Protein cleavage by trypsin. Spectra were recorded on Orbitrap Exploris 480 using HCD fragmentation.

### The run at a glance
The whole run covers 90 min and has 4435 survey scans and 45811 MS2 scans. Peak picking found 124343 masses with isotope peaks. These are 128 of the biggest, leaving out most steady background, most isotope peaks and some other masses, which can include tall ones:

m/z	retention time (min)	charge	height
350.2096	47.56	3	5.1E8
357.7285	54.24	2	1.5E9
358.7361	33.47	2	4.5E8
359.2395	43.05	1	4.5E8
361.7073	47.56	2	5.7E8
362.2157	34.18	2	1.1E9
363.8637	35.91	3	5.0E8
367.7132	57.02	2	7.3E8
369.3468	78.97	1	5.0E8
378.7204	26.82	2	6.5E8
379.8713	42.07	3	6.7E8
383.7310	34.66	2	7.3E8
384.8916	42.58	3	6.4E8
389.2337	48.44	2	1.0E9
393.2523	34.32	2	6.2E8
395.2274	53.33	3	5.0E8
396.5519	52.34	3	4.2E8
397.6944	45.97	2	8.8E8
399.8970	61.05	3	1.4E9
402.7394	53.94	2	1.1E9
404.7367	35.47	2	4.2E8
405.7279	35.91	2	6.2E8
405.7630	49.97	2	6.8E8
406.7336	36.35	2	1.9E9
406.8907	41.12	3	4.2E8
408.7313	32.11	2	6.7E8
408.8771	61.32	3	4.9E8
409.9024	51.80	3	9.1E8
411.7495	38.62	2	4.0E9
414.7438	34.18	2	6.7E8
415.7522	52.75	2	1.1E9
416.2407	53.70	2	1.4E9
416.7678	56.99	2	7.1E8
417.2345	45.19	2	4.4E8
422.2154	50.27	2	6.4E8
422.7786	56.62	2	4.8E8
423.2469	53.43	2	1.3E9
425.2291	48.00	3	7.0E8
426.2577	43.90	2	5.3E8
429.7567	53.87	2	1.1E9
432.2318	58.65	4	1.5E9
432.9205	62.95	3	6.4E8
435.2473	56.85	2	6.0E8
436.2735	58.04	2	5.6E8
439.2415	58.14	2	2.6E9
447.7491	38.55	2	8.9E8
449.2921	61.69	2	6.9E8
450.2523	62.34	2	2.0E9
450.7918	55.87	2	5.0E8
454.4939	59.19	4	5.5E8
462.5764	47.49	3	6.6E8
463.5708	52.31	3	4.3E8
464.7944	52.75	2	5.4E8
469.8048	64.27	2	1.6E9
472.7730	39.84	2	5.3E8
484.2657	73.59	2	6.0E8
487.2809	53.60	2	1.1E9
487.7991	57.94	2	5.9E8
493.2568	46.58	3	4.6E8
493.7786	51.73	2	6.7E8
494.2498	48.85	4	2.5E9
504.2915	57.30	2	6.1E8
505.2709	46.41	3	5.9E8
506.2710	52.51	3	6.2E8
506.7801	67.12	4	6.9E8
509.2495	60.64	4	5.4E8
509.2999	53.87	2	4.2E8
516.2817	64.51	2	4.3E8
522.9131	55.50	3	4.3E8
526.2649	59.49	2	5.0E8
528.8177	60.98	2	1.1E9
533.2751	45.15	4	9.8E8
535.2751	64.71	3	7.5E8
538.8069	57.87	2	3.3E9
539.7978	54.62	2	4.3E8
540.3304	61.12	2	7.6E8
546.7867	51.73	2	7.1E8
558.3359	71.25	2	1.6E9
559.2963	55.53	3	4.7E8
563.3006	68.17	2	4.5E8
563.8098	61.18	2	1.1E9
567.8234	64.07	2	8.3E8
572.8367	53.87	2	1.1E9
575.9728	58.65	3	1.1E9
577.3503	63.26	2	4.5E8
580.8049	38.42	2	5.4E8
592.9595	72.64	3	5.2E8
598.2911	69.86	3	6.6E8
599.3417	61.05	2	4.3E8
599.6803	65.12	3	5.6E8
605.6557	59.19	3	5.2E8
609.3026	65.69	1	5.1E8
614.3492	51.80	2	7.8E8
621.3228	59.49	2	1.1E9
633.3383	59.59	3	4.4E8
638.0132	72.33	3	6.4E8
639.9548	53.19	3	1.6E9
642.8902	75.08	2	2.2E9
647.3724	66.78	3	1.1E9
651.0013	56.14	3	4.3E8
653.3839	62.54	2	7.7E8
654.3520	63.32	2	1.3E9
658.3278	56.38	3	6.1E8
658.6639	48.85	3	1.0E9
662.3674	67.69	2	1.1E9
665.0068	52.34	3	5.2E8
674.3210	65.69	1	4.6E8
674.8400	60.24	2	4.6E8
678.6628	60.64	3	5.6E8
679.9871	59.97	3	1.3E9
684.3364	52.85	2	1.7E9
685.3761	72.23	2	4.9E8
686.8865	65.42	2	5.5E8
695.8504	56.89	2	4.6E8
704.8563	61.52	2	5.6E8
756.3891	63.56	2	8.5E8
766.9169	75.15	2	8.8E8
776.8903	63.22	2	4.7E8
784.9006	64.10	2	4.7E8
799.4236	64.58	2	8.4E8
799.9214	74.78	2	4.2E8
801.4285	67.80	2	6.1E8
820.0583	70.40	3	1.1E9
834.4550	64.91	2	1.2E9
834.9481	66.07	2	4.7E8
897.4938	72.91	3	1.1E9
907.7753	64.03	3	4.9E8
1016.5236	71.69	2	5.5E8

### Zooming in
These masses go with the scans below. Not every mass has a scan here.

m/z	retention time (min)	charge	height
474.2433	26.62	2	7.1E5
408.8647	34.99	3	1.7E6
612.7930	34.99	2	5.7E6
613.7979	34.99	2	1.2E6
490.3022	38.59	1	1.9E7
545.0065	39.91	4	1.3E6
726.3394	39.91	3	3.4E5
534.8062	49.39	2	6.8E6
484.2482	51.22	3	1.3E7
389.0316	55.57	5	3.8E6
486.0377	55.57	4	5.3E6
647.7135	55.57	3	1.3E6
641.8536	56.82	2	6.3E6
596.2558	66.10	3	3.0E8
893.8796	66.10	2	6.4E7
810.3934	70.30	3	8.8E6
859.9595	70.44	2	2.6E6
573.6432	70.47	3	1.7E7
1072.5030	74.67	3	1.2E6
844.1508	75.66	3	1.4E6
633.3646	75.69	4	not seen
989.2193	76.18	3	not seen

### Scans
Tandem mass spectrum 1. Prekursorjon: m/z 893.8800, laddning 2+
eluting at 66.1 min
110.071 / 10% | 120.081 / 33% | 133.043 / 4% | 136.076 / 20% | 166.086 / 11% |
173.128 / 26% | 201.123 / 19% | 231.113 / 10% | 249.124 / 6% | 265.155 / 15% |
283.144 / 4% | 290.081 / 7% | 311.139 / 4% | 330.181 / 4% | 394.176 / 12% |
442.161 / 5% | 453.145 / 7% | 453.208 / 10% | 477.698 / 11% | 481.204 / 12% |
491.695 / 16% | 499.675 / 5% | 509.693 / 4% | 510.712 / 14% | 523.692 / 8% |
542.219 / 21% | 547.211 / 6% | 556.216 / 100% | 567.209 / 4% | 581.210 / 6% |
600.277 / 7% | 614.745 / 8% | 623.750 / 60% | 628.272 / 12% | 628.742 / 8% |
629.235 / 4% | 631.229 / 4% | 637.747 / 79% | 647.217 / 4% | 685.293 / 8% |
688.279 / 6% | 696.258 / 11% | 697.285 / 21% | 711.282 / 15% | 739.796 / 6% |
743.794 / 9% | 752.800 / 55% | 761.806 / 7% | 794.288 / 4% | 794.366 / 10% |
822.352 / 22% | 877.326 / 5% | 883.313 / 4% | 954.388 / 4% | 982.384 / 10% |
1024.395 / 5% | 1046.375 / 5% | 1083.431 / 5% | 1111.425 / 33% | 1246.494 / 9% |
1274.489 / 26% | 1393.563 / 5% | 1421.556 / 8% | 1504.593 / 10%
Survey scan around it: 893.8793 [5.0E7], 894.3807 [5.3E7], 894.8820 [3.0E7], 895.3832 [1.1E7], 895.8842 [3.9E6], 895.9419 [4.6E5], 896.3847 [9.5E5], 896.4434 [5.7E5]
Sequences that fit:
  IDDHFGHC[+57.0215]EYFTVF: 99%
Fragment ions: b9(2+) 556.216; b10(2+) 637.747; b12-H2O(2+) 752.800; imm F 120.081; b9 1111.425; b10 1274.489; b7 822.352; imm Y 136.076; a2 201.123; b8(2+) 491.695; b11(2+) 711.282; y2 265.155; b4 481.204; b5 628.272; y1 166.086; imm H 110.071; a4 453.208; internal-FT-H2O 231.113; b8 982.384; b12-H2O 1504.593; a10 1246.494; b6 685.293; b11 1421.556; b10-H2O(2+) 628.742; internal-C[+57.0215]EY 453.145; b12(2+) 761.806; internal-C[+57.0215]E 290.081; a5 600.277; internal-FT 249.124; b9-H2O(2+) 547.211; a11 1393.563; a9 1083.431; imm C(cam) 133.043; internal-YF-CO 283.144; a8 954.388; internal-YF 311.139

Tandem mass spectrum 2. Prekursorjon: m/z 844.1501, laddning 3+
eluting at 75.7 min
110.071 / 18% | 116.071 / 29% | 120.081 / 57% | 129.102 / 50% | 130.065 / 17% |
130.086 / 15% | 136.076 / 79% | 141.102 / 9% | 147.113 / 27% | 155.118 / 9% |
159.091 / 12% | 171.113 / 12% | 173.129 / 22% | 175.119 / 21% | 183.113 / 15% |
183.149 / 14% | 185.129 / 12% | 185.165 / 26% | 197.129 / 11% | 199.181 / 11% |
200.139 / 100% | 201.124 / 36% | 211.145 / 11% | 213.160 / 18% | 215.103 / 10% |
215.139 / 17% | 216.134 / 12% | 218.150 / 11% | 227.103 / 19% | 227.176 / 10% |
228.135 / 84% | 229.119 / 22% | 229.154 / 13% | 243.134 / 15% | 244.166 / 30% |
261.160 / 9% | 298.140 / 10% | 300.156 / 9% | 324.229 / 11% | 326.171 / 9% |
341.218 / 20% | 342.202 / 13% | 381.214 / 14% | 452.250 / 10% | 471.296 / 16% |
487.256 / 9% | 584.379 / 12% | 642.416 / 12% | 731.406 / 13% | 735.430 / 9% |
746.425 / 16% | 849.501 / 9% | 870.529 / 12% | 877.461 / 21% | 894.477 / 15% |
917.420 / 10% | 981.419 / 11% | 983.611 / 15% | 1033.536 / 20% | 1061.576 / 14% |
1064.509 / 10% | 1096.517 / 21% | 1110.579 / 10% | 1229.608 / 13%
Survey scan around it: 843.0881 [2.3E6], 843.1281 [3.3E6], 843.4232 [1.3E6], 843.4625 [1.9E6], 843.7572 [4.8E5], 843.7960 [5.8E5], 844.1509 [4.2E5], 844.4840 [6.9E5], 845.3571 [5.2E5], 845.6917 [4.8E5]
Sequences that fit:
  ISLSKLVEILSTNAAIHYGLYPK: 90%
Fragment ions: imm Y 136.076; y1-H2O 129.102; b2 201.124; y2 244.166; y1 147.113; a2 173.129; y7 877.461; imm H 110.071; y1-NH3 130.086; b2-H2O 183.113; b9 983.611; y9 1061.576; internal-LVE 342.202; b8 870.529; b6 642.416; y8-NH3(2+) 487.256; b14(2+) 735.430

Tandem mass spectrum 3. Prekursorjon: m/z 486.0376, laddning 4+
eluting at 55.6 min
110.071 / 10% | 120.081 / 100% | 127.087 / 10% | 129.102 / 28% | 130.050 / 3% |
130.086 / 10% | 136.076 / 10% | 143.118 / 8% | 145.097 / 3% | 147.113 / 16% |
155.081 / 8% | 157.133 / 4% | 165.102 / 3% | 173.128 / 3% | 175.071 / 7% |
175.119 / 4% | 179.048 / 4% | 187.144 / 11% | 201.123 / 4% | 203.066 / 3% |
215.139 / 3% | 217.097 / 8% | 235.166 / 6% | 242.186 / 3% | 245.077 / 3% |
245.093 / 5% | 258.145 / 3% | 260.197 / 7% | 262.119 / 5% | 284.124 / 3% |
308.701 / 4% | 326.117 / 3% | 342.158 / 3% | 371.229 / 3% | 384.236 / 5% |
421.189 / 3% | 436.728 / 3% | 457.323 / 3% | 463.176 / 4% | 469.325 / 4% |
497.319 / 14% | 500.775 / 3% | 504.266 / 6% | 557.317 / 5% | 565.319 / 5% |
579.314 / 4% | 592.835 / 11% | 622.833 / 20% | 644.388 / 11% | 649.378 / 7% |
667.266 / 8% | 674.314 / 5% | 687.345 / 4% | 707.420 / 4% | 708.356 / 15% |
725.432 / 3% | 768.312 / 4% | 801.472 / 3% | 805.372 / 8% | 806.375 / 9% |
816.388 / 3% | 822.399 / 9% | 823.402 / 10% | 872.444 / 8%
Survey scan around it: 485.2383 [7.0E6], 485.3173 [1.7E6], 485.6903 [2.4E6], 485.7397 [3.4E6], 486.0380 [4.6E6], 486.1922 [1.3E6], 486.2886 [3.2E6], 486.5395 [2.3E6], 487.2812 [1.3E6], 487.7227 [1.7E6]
Sequences that fit:
  VR[+14.0157]NIFLALKPRDEVEK: 85%
  another sequence or form: 15%
Fragment ions: imm F 120.081; y1-H2O 129.102; y1 147.113; b4 497.319; y10(2+) 592.835; b5 644.388; b2-NH3(2+) 127.087; y1-NH3 130.086; y7 872.444; y11(2+) 649.378; y4 504.266; b3 384.236; y9(2+) 557.317; a4 469.325; y8(2+) 500.775; y2-H2O 258.145; y7(2+) 436.728; internal-LK 242.186; internal-DE 245.077

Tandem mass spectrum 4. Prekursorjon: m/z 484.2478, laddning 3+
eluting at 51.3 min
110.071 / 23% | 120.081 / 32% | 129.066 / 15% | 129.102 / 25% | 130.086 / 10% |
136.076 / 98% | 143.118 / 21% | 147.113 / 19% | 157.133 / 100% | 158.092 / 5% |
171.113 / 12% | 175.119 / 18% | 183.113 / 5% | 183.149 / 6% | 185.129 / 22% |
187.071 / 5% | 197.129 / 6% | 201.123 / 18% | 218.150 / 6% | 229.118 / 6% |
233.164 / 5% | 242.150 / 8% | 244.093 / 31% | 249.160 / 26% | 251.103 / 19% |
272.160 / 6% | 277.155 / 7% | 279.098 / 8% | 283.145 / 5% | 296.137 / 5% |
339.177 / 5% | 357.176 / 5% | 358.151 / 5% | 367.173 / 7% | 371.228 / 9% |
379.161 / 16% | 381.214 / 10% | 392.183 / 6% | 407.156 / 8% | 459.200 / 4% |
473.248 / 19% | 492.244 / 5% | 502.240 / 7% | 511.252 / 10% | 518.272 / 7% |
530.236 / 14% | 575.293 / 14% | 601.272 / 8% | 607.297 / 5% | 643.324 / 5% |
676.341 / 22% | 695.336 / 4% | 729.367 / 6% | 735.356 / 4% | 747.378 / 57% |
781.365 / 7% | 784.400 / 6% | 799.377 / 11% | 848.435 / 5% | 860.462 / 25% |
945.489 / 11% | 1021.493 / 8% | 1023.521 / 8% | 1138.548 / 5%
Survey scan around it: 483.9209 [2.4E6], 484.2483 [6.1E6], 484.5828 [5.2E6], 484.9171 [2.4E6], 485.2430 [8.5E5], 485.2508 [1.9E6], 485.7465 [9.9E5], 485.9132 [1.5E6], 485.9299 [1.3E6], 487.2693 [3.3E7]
Sequences that fit:
  ALGADYLATGHYAK: 99%
Fragment ions: a2 157.133; imm Y 136.076; y7 747.378; internal-GAD 244.093; internal-YL-CO 249.160; y1-H2O 129.102; y8 860.462; imm H 110.071; b2 185.129; y6 676.341; internal-LG-CO 143.118; y1 147.113; internal-DY-CO 251.103; y2-NH3 201.123; internal-GA 129.066; y5 575.293; internal-LG 171.113; y3 381.214; y1-NH3 130.086; internal-DY 279.098; b3 242.150; internal-GADY 407.156; y9 1023.521; y4 518.272; internal-YL 277.155; internal-ATGH 367.173; y2 218.150; y7-H2O 729.367; internal-DYL 392.183; internal-AD 187.071; internal-LGAD 357.176; y10 1138.548; internal-GHY 358.151; internal-TGH 296.137; internal-TGHY 459.200

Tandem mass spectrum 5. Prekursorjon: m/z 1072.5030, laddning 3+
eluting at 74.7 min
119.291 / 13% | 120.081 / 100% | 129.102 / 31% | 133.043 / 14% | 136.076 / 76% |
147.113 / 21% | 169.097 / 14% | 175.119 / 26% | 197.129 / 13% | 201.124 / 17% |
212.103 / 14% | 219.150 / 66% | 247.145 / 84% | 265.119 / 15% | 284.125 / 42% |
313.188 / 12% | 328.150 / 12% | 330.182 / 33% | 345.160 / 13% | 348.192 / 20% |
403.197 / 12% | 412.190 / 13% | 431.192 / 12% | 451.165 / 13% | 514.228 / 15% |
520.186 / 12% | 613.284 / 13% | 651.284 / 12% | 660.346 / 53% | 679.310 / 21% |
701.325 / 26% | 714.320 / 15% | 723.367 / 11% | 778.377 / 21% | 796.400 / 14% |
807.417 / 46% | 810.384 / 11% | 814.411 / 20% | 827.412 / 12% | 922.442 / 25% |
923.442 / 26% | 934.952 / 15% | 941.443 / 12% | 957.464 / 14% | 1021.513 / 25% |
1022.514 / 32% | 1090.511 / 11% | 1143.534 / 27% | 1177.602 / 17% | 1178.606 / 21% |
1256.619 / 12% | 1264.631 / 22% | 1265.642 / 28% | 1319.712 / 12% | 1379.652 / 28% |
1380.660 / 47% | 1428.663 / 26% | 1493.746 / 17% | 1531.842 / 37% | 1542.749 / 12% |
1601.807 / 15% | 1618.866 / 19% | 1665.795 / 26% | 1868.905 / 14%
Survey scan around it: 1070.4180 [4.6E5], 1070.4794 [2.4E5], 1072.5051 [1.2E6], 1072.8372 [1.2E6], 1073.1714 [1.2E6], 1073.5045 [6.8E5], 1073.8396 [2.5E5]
Sequences that fit:
  VFYPADFTFVC[+57.0215]PTELGDLADQYDEFKK: 90%
Fragment ions: imm F 120.081; b2 247.145; imm Y 136.076; a2 219.150; internal-PAD 284.125; internal-TFV-H2O 330.182; y1-H2O 129.102; y9 1143.534; y12 1428.663; y1 147.113; internal-PADFTF 679.310; internal-TFV 348.192; y16(2+) 934.952; imm C(cam) 133.043; y7 957.464; y16 1868.905; internal-PTELGD 613.284; b8 941.443; y10 1256.619; internal-PTE 328.150; internal-PADF 431.192

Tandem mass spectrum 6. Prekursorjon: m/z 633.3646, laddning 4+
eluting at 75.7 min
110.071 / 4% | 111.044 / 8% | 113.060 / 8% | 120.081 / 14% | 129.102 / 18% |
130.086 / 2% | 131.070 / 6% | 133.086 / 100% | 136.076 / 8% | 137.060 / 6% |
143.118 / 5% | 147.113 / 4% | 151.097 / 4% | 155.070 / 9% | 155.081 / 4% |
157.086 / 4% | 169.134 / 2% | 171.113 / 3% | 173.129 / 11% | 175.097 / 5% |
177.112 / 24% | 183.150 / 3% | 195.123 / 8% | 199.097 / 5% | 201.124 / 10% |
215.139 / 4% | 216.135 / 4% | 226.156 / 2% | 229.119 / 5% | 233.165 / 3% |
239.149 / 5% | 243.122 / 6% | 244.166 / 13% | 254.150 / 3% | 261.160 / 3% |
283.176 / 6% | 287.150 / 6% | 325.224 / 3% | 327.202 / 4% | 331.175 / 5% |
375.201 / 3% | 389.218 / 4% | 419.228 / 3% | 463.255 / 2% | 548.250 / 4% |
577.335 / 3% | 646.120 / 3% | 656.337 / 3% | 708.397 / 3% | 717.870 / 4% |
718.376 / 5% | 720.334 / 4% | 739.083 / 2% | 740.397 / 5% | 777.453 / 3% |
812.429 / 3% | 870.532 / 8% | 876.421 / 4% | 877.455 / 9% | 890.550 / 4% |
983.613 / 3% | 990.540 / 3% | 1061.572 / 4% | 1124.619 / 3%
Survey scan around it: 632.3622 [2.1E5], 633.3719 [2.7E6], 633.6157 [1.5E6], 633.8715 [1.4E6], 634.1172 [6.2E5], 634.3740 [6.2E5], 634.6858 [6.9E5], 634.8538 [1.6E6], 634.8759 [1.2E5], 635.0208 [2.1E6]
Same neutral mass as scan 2, at another charge and at about the same time. Recurring here: that scan's b2, b8, b9, y1, y2, y7 and y9.
Sequences that fit:
  ISLSKLVEILSTNAAIHYGLYPK: 99%
Fragment ions: y1-H2O 129.102; y2 244.166; a2 173.129; b2 201.124; y7 877.455; imm Y 136.076; b8 870.532; y13(2+) iso1 718.376; y6 740.397; y13(2+) 717.870; y9 1061.572; imm H 110.071; y1 147.113; y3-H2O 389.218; b9 983.613; y5 577.335; y21(3+) 777.453; y8 990.540; y1-NH3 130.086; y2-H2O 226.156

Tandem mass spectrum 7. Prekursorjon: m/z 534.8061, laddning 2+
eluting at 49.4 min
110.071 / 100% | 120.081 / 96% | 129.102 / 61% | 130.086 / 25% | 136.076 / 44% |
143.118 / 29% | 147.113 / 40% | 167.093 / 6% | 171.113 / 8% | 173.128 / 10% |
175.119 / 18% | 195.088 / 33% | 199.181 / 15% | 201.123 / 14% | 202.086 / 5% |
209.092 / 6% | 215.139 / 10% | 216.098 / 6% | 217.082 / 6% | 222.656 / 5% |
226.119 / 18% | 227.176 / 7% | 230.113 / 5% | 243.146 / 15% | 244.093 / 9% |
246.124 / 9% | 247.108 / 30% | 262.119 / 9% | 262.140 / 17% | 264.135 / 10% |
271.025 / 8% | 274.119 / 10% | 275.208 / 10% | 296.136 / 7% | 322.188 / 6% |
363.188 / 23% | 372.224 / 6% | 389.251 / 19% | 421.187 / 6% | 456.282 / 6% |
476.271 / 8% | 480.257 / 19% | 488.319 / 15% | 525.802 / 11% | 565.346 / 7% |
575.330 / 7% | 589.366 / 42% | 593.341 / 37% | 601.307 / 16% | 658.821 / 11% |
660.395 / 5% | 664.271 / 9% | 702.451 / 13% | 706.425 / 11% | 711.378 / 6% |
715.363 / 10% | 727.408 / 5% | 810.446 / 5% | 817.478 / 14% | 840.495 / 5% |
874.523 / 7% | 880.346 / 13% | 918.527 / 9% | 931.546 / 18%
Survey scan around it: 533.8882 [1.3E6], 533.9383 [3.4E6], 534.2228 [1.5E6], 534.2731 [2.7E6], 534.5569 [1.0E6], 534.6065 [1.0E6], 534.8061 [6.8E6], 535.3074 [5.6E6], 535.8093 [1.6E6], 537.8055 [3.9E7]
Sequences that fit:
  HGTLALITDK: 99%
Fragment ions: imm H 110.071; y1-H2O 129.102; y1 147.113; b6 593.341; b2 195.088; y1-NH3 130.086; y3 363.188; b5 480.257; y9 931.546; y2 262.140; p-H2O(2+) 525.802; b7 706.425; y4 476.271; b6-H2O 575.330; b3 296.136; y8 874.523; a6 565.346; y6-NH3(2+) 322.188; a2 167.093; y6 660.395

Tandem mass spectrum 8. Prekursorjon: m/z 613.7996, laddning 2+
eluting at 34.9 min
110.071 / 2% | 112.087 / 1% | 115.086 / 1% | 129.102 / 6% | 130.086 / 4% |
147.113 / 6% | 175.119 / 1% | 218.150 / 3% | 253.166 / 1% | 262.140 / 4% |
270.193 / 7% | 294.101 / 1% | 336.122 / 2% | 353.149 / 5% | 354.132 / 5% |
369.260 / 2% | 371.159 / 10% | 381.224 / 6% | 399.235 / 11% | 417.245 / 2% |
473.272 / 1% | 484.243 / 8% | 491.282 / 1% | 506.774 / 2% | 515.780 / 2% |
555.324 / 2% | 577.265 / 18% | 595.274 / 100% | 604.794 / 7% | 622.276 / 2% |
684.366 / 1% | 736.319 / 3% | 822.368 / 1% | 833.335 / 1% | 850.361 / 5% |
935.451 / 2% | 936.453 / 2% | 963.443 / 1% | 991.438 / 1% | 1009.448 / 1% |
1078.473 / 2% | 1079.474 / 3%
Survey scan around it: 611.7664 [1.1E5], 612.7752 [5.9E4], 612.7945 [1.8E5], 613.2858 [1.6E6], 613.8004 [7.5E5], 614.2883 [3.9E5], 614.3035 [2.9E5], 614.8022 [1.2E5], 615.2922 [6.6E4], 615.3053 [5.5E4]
Sequences that fit:
  RFC[+57.0215]SANNIDK at M+2: 85%
  another sequence or form: 15%
Fragment ions: y1 147.113; y1-H2O 129.102; b7 850.361; y2 262.140; y1-NH3 130.086; b6 736.319; b9 iso1 1079.474; a8 iso1 936.453; a8 935.451; b9 1078.473; b5 622.276; imm R-NH3 112.087; b8 963.443; b7-NH3 833.335; a7 822.368

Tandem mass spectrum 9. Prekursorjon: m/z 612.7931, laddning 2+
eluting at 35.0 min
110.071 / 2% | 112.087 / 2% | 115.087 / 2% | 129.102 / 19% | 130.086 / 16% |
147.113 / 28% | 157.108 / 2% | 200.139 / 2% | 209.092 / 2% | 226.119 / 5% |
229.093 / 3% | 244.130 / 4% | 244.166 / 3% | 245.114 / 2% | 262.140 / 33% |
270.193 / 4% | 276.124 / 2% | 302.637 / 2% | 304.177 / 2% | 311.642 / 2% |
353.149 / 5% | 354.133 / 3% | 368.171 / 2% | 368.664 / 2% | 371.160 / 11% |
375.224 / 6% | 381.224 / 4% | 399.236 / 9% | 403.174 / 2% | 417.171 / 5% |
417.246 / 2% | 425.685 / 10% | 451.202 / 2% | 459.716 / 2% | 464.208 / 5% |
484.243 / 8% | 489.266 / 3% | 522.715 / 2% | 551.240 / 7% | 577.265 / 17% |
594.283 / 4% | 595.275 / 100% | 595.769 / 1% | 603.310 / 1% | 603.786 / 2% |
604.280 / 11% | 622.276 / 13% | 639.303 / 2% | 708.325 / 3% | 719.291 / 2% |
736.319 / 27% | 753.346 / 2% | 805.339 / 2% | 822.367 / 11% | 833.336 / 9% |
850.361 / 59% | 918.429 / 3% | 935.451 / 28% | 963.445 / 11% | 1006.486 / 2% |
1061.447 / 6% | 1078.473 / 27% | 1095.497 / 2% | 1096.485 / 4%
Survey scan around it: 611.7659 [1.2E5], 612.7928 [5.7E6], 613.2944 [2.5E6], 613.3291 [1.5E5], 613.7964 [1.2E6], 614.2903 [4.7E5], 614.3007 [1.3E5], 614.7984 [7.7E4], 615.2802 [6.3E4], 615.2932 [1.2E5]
Sequences that fit:
  RFC[+57.0215]SANNIDK: 99%
Fragment ions: b7 850.361; y2 262.140; y1 147.113; a8 935.451; b6 736.319; b9 1078.473; y1-H2O 129.102; y1-NH3 130.086; b5 622.276; b8 963.445; a7 822.367; p-NH3(2+) 604.280; b7(2+) 425.685; b7-NH3 833.336; b4 551.240; b9-NH3 1061.447; y3 375.224; b3 464.208; b7-NH3(2+) 417.171; y2-H2O 244.130; a5 594.283; a6 708.325; internal-NN 229.093; y4 489.266; y2-NH3 245.114; b6-NH3 719.291; p-H2O(2+) 603.786; b5(2+) 311.642; b6(2+) 368.664; b5-H2O(2+) 302.637; b2 304.177; imm R-NH3 112.087; y5 603.310

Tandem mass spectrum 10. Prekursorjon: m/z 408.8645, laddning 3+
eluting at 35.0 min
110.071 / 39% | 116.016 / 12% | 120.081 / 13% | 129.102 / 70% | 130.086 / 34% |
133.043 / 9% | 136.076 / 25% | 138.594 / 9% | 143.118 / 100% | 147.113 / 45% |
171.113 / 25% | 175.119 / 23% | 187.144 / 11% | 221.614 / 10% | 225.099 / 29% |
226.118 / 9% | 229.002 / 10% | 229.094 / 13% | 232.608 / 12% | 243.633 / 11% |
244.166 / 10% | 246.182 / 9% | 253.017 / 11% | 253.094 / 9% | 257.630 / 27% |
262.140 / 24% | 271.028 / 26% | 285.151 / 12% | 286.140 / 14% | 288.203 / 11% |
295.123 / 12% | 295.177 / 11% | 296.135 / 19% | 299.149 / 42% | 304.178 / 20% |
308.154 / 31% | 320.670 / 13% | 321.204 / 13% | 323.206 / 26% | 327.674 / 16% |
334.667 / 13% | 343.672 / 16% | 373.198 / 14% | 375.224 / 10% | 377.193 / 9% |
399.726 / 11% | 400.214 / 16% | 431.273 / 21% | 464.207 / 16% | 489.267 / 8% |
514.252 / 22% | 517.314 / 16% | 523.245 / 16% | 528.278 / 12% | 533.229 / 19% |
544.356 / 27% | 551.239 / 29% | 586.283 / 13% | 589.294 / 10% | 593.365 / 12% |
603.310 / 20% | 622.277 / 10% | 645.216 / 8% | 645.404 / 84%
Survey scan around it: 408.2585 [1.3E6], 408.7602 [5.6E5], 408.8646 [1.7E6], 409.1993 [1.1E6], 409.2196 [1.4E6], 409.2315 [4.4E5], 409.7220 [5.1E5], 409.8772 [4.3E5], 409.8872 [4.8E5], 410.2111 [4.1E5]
Same neutral mass as scan 9, at another charge and at about the same time. Recurring here: scan 9's b3, b4, b5, y1, y2, y3, y4 and y5.
Sequences that fit:
  RFC[+57.0215]SANNIDK: 99%
Fragment ions: y1-H2O 129.102; y1 147.113; y1-NH3 130.086; b4 551.239; y2 262.140; y5 603.310; b2 304.178; b4-H2O 533.229; a4 523.245; b3 464.207; imm F 120.081; y5-NH3 586.283; b3(2+) 232.608; b5 622.277; y3 375.224; imm C(cam) 133.043; y4 489.267

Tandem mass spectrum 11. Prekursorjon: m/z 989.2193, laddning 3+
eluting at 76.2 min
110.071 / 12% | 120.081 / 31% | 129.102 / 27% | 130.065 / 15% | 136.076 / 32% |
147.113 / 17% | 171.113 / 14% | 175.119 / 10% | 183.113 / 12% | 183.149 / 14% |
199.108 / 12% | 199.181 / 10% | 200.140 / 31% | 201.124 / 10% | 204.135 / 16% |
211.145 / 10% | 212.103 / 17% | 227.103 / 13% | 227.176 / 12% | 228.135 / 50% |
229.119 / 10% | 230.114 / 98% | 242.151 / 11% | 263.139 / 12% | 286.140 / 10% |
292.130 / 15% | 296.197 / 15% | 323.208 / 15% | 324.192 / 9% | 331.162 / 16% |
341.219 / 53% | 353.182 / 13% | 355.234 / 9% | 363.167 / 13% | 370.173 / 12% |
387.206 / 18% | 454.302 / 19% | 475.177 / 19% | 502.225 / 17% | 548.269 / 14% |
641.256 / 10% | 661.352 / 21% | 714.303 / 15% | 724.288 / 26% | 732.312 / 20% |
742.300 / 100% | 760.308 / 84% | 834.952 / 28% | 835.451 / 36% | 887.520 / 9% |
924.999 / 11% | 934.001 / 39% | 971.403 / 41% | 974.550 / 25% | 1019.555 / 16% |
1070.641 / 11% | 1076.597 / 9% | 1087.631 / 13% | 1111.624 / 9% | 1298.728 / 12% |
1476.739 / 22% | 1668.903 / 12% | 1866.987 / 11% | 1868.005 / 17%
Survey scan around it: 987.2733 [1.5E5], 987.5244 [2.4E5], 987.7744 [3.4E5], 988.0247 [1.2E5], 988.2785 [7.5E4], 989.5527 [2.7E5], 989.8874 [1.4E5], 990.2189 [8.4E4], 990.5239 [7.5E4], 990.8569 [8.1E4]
Sequences that fit:
  QVLIYQALGLPTPEFAHISLILNTEGK: 90%
Fragment ions: b3 341.219; b2 228.135; y17(2+) 934.001; y15(2+) iso1 835.451; imm Y 136.076; a2 200.140; imm F 120.081; y15(2+) 834.952; y1-H2O 129.102; y9 974.550; y6 661.352; b4 454.302; y1 147.113; y17 iso1 1868.005; y2 204.135; b3-H2O 323.208; y5 548.269; y10 1087.631; internal-YQA 363.167; y15 1668.903; imm H 110.071; internal-ALG 242.151; y17 1866.987; y17-H2O(2+) 924.999; y8 887.520; internal-ALGL 355.234; b3-NH3 324.192

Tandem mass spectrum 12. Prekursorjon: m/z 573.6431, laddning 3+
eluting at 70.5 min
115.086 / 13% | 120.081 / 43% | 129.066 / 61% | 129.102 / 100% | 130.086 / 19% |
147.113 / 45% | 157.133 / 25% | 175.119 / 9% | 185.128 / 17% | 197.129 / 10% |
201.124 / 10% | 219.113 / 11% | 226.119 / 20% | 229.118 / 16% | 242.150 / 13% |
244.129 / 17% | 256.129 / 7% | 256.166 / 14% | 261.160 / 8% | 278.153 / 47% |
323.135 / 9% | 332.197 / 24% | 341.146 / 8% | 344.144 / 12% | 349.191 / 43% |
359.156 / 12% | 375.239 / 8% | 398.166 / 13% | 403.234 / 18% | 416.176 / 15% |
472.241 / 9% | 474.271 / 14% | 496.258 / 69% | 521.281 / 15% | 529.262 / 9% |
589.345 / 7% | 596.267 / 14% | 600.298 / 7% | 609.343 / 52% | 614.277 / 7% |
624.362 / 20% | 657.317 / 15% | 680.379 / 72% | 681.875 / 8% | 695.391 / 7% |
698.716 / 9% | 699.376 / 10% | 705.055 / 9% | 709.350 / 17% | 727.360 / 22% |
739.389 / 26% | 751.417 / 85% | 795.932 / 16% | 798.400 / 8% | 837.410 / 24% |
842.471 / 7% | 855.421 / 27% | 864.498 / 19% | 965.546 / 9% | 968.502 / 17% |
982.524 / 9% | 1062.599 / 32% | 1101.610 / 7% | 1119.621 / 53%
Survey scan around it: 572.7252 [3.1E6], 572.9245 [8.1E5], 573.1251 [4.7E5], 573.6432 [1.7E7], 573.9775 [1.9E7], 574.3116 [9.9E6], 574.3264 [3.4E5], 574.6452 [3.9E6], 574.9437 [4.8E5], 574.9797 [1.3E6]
Sequences that fit:
  GALDDKGPTLAALFAMK: 99%
Fragment ions: y1-H2O 129.102; y7 751.417; y6 680.379; y4 496.258; b2 129.066; y11 1119.621; y5 609.343; y2 278.153; y1 147.113; imm F 120.081; y3 349.191; y10 1062.599; b9 855.421; y14(2+) 739.389; internal-AL-CO 157.133; b9-H2O 837.410; internal-ALF 332.197; y12(2+) 624.362; y1-NH3 130.086; y8 864.498; internal-AALF 403.234; internal-DK 244.129; b10 968.502; internal-AL 185.128; y15(2+) 795.932; internal-LD 229.118; b7 657.317; internal-DDKG 416.176; internal-LAA 256.166; y9-H2O(2+) 474.271; b3 242.150; internal-DDK 359.156; internal-LDD 344.144; internal-FA 219.113; internal-LD-CO 201.124; y9 965.546; internal-LDDK 472.241; y13(2+) 681.875; internal-LF 261.160; b6 600.298; y11-H2O 1101.610; internal-GPT 256.129

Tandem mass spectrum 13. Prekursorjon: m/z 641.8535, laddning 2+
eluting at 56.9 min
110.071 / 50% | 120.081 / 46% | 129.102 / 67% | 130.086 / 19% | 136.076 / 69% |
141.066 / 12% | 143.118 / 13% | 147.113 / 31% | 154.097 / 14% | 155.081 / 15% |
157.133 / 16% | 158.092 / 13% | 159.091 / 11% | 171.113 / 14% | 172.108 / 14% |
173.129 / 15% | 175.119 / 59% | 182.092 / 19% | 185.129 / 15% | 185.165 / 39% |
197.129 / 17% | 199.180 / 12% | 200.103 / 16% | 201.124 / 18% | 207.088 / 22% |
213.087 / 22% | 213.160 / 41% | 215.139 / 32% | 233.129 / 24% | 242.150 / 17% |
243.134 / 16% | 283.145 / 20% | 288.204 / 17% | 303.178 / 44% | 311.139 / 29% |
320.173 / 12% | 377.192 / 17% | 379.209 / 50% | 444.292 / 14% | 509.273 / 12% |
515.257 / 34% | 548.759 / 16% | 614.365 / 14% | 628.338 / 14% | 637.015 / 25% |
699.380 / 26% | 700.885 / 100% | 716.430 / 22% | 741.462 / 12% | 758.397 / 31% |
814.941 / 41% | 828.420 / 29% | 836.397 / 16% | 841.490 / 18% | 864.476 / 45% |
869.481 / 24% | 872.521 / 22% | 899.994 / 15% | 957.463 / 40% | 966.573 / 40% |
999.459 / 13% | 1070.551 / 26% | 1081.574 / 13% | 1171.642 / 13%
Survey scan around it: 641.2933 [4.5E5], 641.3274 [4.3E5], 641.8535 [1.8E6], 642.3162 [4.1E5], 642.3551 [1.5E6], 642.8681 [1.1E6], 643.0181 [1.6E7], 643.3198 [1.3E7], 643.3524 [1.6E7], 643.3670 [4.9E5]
Sequences that fit:
  VLIEEALPDQR: 99%
Fragment ions: y1 175.119; y2 303.178; b2 213.160; y8 957.463; a2 185.165; y4 515.257; y7 828.420; y9 1070.551; y6 699.380; y5 628.338; y1-NH3 158.092

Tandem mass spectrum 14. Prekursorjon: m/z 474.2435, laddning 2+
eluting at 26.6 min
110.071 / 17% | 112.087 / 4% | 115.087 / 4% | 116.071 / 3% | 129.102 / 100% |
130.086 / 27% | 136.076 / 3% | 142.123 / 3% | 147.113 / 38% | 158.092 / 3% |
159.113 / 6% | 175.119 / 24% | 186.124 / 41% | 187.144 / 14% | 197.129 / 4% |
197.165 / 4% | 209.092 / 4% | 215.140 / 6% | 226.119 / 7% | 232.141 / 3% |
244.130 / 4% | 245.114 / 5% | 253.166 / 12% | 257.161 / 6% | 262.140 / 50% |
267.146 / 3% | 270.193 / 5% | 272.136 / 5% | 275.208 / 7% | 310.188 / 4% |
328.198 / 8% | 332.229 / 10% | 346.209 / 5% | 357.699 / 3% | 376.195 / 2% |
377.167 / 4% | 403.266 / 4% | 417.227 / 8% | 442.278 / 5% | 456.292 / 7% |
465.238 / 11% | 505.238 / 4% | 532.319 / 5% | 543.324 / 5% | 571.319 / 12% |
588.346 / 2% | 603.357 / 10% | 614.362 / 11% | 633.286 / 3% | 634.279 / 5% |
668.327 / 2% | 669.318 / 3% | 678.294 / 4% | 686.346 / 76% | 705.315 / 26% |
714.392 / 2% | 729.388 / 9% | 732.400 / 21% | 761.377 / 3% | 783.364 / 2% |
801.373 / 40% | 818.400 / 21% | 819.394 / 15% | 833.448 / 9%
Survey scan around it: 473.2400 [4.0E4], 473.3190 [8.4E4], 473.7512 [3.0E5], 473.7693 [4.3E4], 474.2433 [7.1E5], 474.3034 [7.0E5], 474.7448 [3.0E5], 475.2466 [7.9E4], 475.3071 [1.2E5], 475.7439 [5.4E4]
Sequences that fit:
  IRATEDDK: 99%
Fragment ions: y1-H2O 129.102; b6 686.346; y2 262.140; b7 801.373; y1 147.113; y1-NH3 130.086; b5 571.319; b2-NH3 253.166; p-H2O(2+) 465.238; y2-NH3 245.114; b4 442.278; a5 543.324; b2 270.193; y3 377.167; imm R-NH3 112.087; y2-H2O 244.130; y6 678.294; b6-NH3 669.318; b7-H2O 783.364

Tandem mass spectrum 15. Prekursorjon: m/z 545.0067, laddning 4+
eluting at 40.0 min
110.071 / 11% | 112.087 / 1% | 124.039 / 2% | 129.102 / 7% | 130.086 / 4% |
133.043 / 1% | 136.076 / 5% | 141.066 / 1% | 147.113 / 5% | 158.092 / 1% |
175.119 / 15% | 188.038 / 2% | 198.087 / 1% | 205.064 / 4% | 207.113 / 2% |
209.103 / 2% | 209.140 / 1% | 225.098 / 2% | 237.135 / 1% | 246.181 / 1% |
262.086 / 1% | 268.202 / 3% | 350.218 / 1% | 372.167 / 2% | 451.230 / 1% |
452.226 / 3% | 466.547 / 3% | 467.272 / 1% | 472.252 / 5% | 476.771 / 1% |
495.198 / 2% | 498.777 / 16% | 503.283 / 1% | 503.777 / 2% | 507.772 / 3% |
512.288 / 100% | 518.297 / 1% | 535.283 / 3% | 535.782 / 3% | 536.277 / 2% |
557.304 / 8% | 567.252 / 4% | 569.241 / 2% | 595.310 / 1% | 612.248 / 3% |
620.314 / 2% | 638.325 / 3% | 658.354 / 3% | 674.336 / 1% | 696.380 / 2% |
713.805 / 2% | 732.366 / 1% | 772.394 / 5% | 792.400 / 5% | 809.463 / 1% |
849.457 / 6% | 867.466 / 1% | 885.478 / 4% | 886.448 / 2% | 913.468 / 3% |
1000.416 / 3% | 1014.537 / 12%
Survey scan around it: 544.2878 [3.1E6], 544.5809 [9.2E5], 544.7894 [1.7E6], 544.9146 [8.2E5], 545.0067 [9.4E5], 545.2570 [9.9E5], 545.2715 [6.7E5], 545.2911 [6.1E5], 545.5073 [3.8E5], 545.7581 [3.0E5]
Sequences that fit:
  LVHSGGSITTSHSSC[+57.0215]VDYNR: 90%
Fragment ions: y1 175.119; imm H 110.071; imm Y 136.076; y4 567.252; y3 452.226; b7 638.325; y8 1000.416; y12(2+) 713.805; b7-H2O 620.314; y9(2+) 569.241; b3 350.218; y1-NH3 158.092; imm C(cam) 133.043; imm R-NH3 112.087; b14(3+) 451.230

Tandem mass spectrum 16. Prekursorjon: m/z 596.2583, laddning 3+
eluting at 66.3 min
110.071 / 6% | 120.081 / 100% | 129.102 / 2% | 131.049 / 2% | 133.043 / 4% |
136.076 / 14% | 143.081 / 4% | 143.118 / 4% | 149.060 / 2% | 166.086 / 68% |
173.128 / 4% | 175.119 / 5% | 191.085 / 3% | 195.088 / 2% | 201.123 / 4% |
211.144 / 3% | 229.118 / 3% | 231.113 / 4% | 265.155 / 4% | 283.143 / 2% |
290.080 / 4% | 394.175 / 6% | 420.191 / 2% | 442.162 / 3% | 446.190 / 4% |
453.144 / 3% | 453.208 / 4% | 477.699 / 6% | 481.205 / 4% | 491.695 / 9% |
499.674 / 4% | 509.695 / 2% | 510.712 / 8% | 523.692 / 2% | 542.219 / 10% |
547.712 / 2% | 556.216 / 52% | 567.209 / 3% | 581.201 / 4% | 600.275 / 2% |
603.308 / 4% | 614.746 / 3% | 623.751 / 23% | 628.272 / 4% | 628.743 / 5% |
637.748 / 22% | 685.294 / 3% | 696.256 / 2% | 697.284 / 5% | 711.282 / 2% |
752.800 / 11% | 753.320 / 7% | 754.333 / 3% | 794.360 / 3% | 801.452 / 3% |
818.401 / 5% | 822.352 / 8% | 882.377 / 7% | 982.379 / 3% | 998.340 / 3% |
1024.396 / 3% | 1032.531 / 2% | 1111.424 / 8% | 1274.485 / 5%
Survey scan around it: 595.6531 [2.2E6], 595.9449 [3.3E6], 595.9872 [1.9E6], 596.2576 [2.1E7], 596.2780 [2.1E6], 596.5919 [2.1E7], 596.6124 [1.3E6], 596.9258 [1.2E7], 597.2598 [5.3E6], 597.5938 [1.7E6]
The same neutral mass as scan 1, in a different charge state and at about the same time. Recurring here: that scan's b8(2+), b9, b9(2+), b10, b10(2+), b11(2+), y1 and y2.
Sequences that fit:
  IDDHFGHC[+57.0215]EYFTVF: 99%
Fragment ions: imm F 120.081; y1 166.086; b9(2+) 556.216; b10(2+) 637.748; imm Y 136.076; b12-H2O(2+) 752.800; b8(2+) 491.695; b7 822.352; b9 1111.424; imm H 110.071; b10-H2O(2+) 628.743; b10 1274.485; a2 201.123; internal-C[+57.0215]E 290.080; b4 481.205; b5 628.272; a4 453.208; y2 265.155; imm C(cam) 133.043; b8 982.379; internal-C[+57.0215]EY 453.144; b2 229.118; b6 685.294; a7 794.360; internal-GH 195.088; b11(2+) 711.282; a5 600.275

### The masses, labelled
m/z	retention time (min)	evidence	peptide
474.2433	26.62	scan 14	IRATEDDK
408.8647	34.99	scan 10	RFC[+57.0215]SANNIDK
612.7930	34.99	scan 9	RFC[+57.0215]SANNIDK
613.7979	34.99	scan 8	RFC[+57.0215]SANNIDK at M+2
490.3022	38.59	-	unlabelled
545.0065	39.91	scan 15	LVHSGGSITTSHSSC[+57.0215]VDYNR
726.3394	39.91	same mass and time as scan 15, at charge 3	LVHSGGSITTSHSSC[+57.0215]VDYNR
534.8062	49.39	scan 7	HGTLALITDK
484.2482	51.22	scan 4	ALGADYLATGHYAK
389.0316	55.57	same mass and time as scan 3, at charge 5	VR[+14.0157]NIFLALKPRDEVEK
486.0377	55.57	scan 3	VR[+14.0157]NIFLALKPRDEVEK
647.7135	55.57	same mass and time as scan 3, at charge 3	VR[+14.0157]NIFLALKPRDEVEK
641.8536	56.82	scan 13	VLIEEALPDQR
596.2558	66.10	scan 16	IDDHFGHC[+57.0215]EYFTVF
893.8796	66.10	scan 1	IDDHFGHC[+57.0215]EYFTVF
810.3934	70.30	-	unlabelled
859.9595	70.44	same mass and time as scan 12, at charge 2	GALDDKGPTLAALFAMK
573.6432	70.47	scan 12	GALDDKGPTLAALFAMK
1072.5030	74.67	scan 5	VFYPADFTFVC[+57.0215]PTELGDLADQYDEFKK
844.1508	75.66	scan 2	ISLSKLVEILSTNAAIHYGLYPK
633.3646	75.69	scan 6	ISLSKLVEILSTNAAIHYGLYPK
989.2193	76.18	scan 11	QVLIYQALGLPTPEFAHISLILNTEGK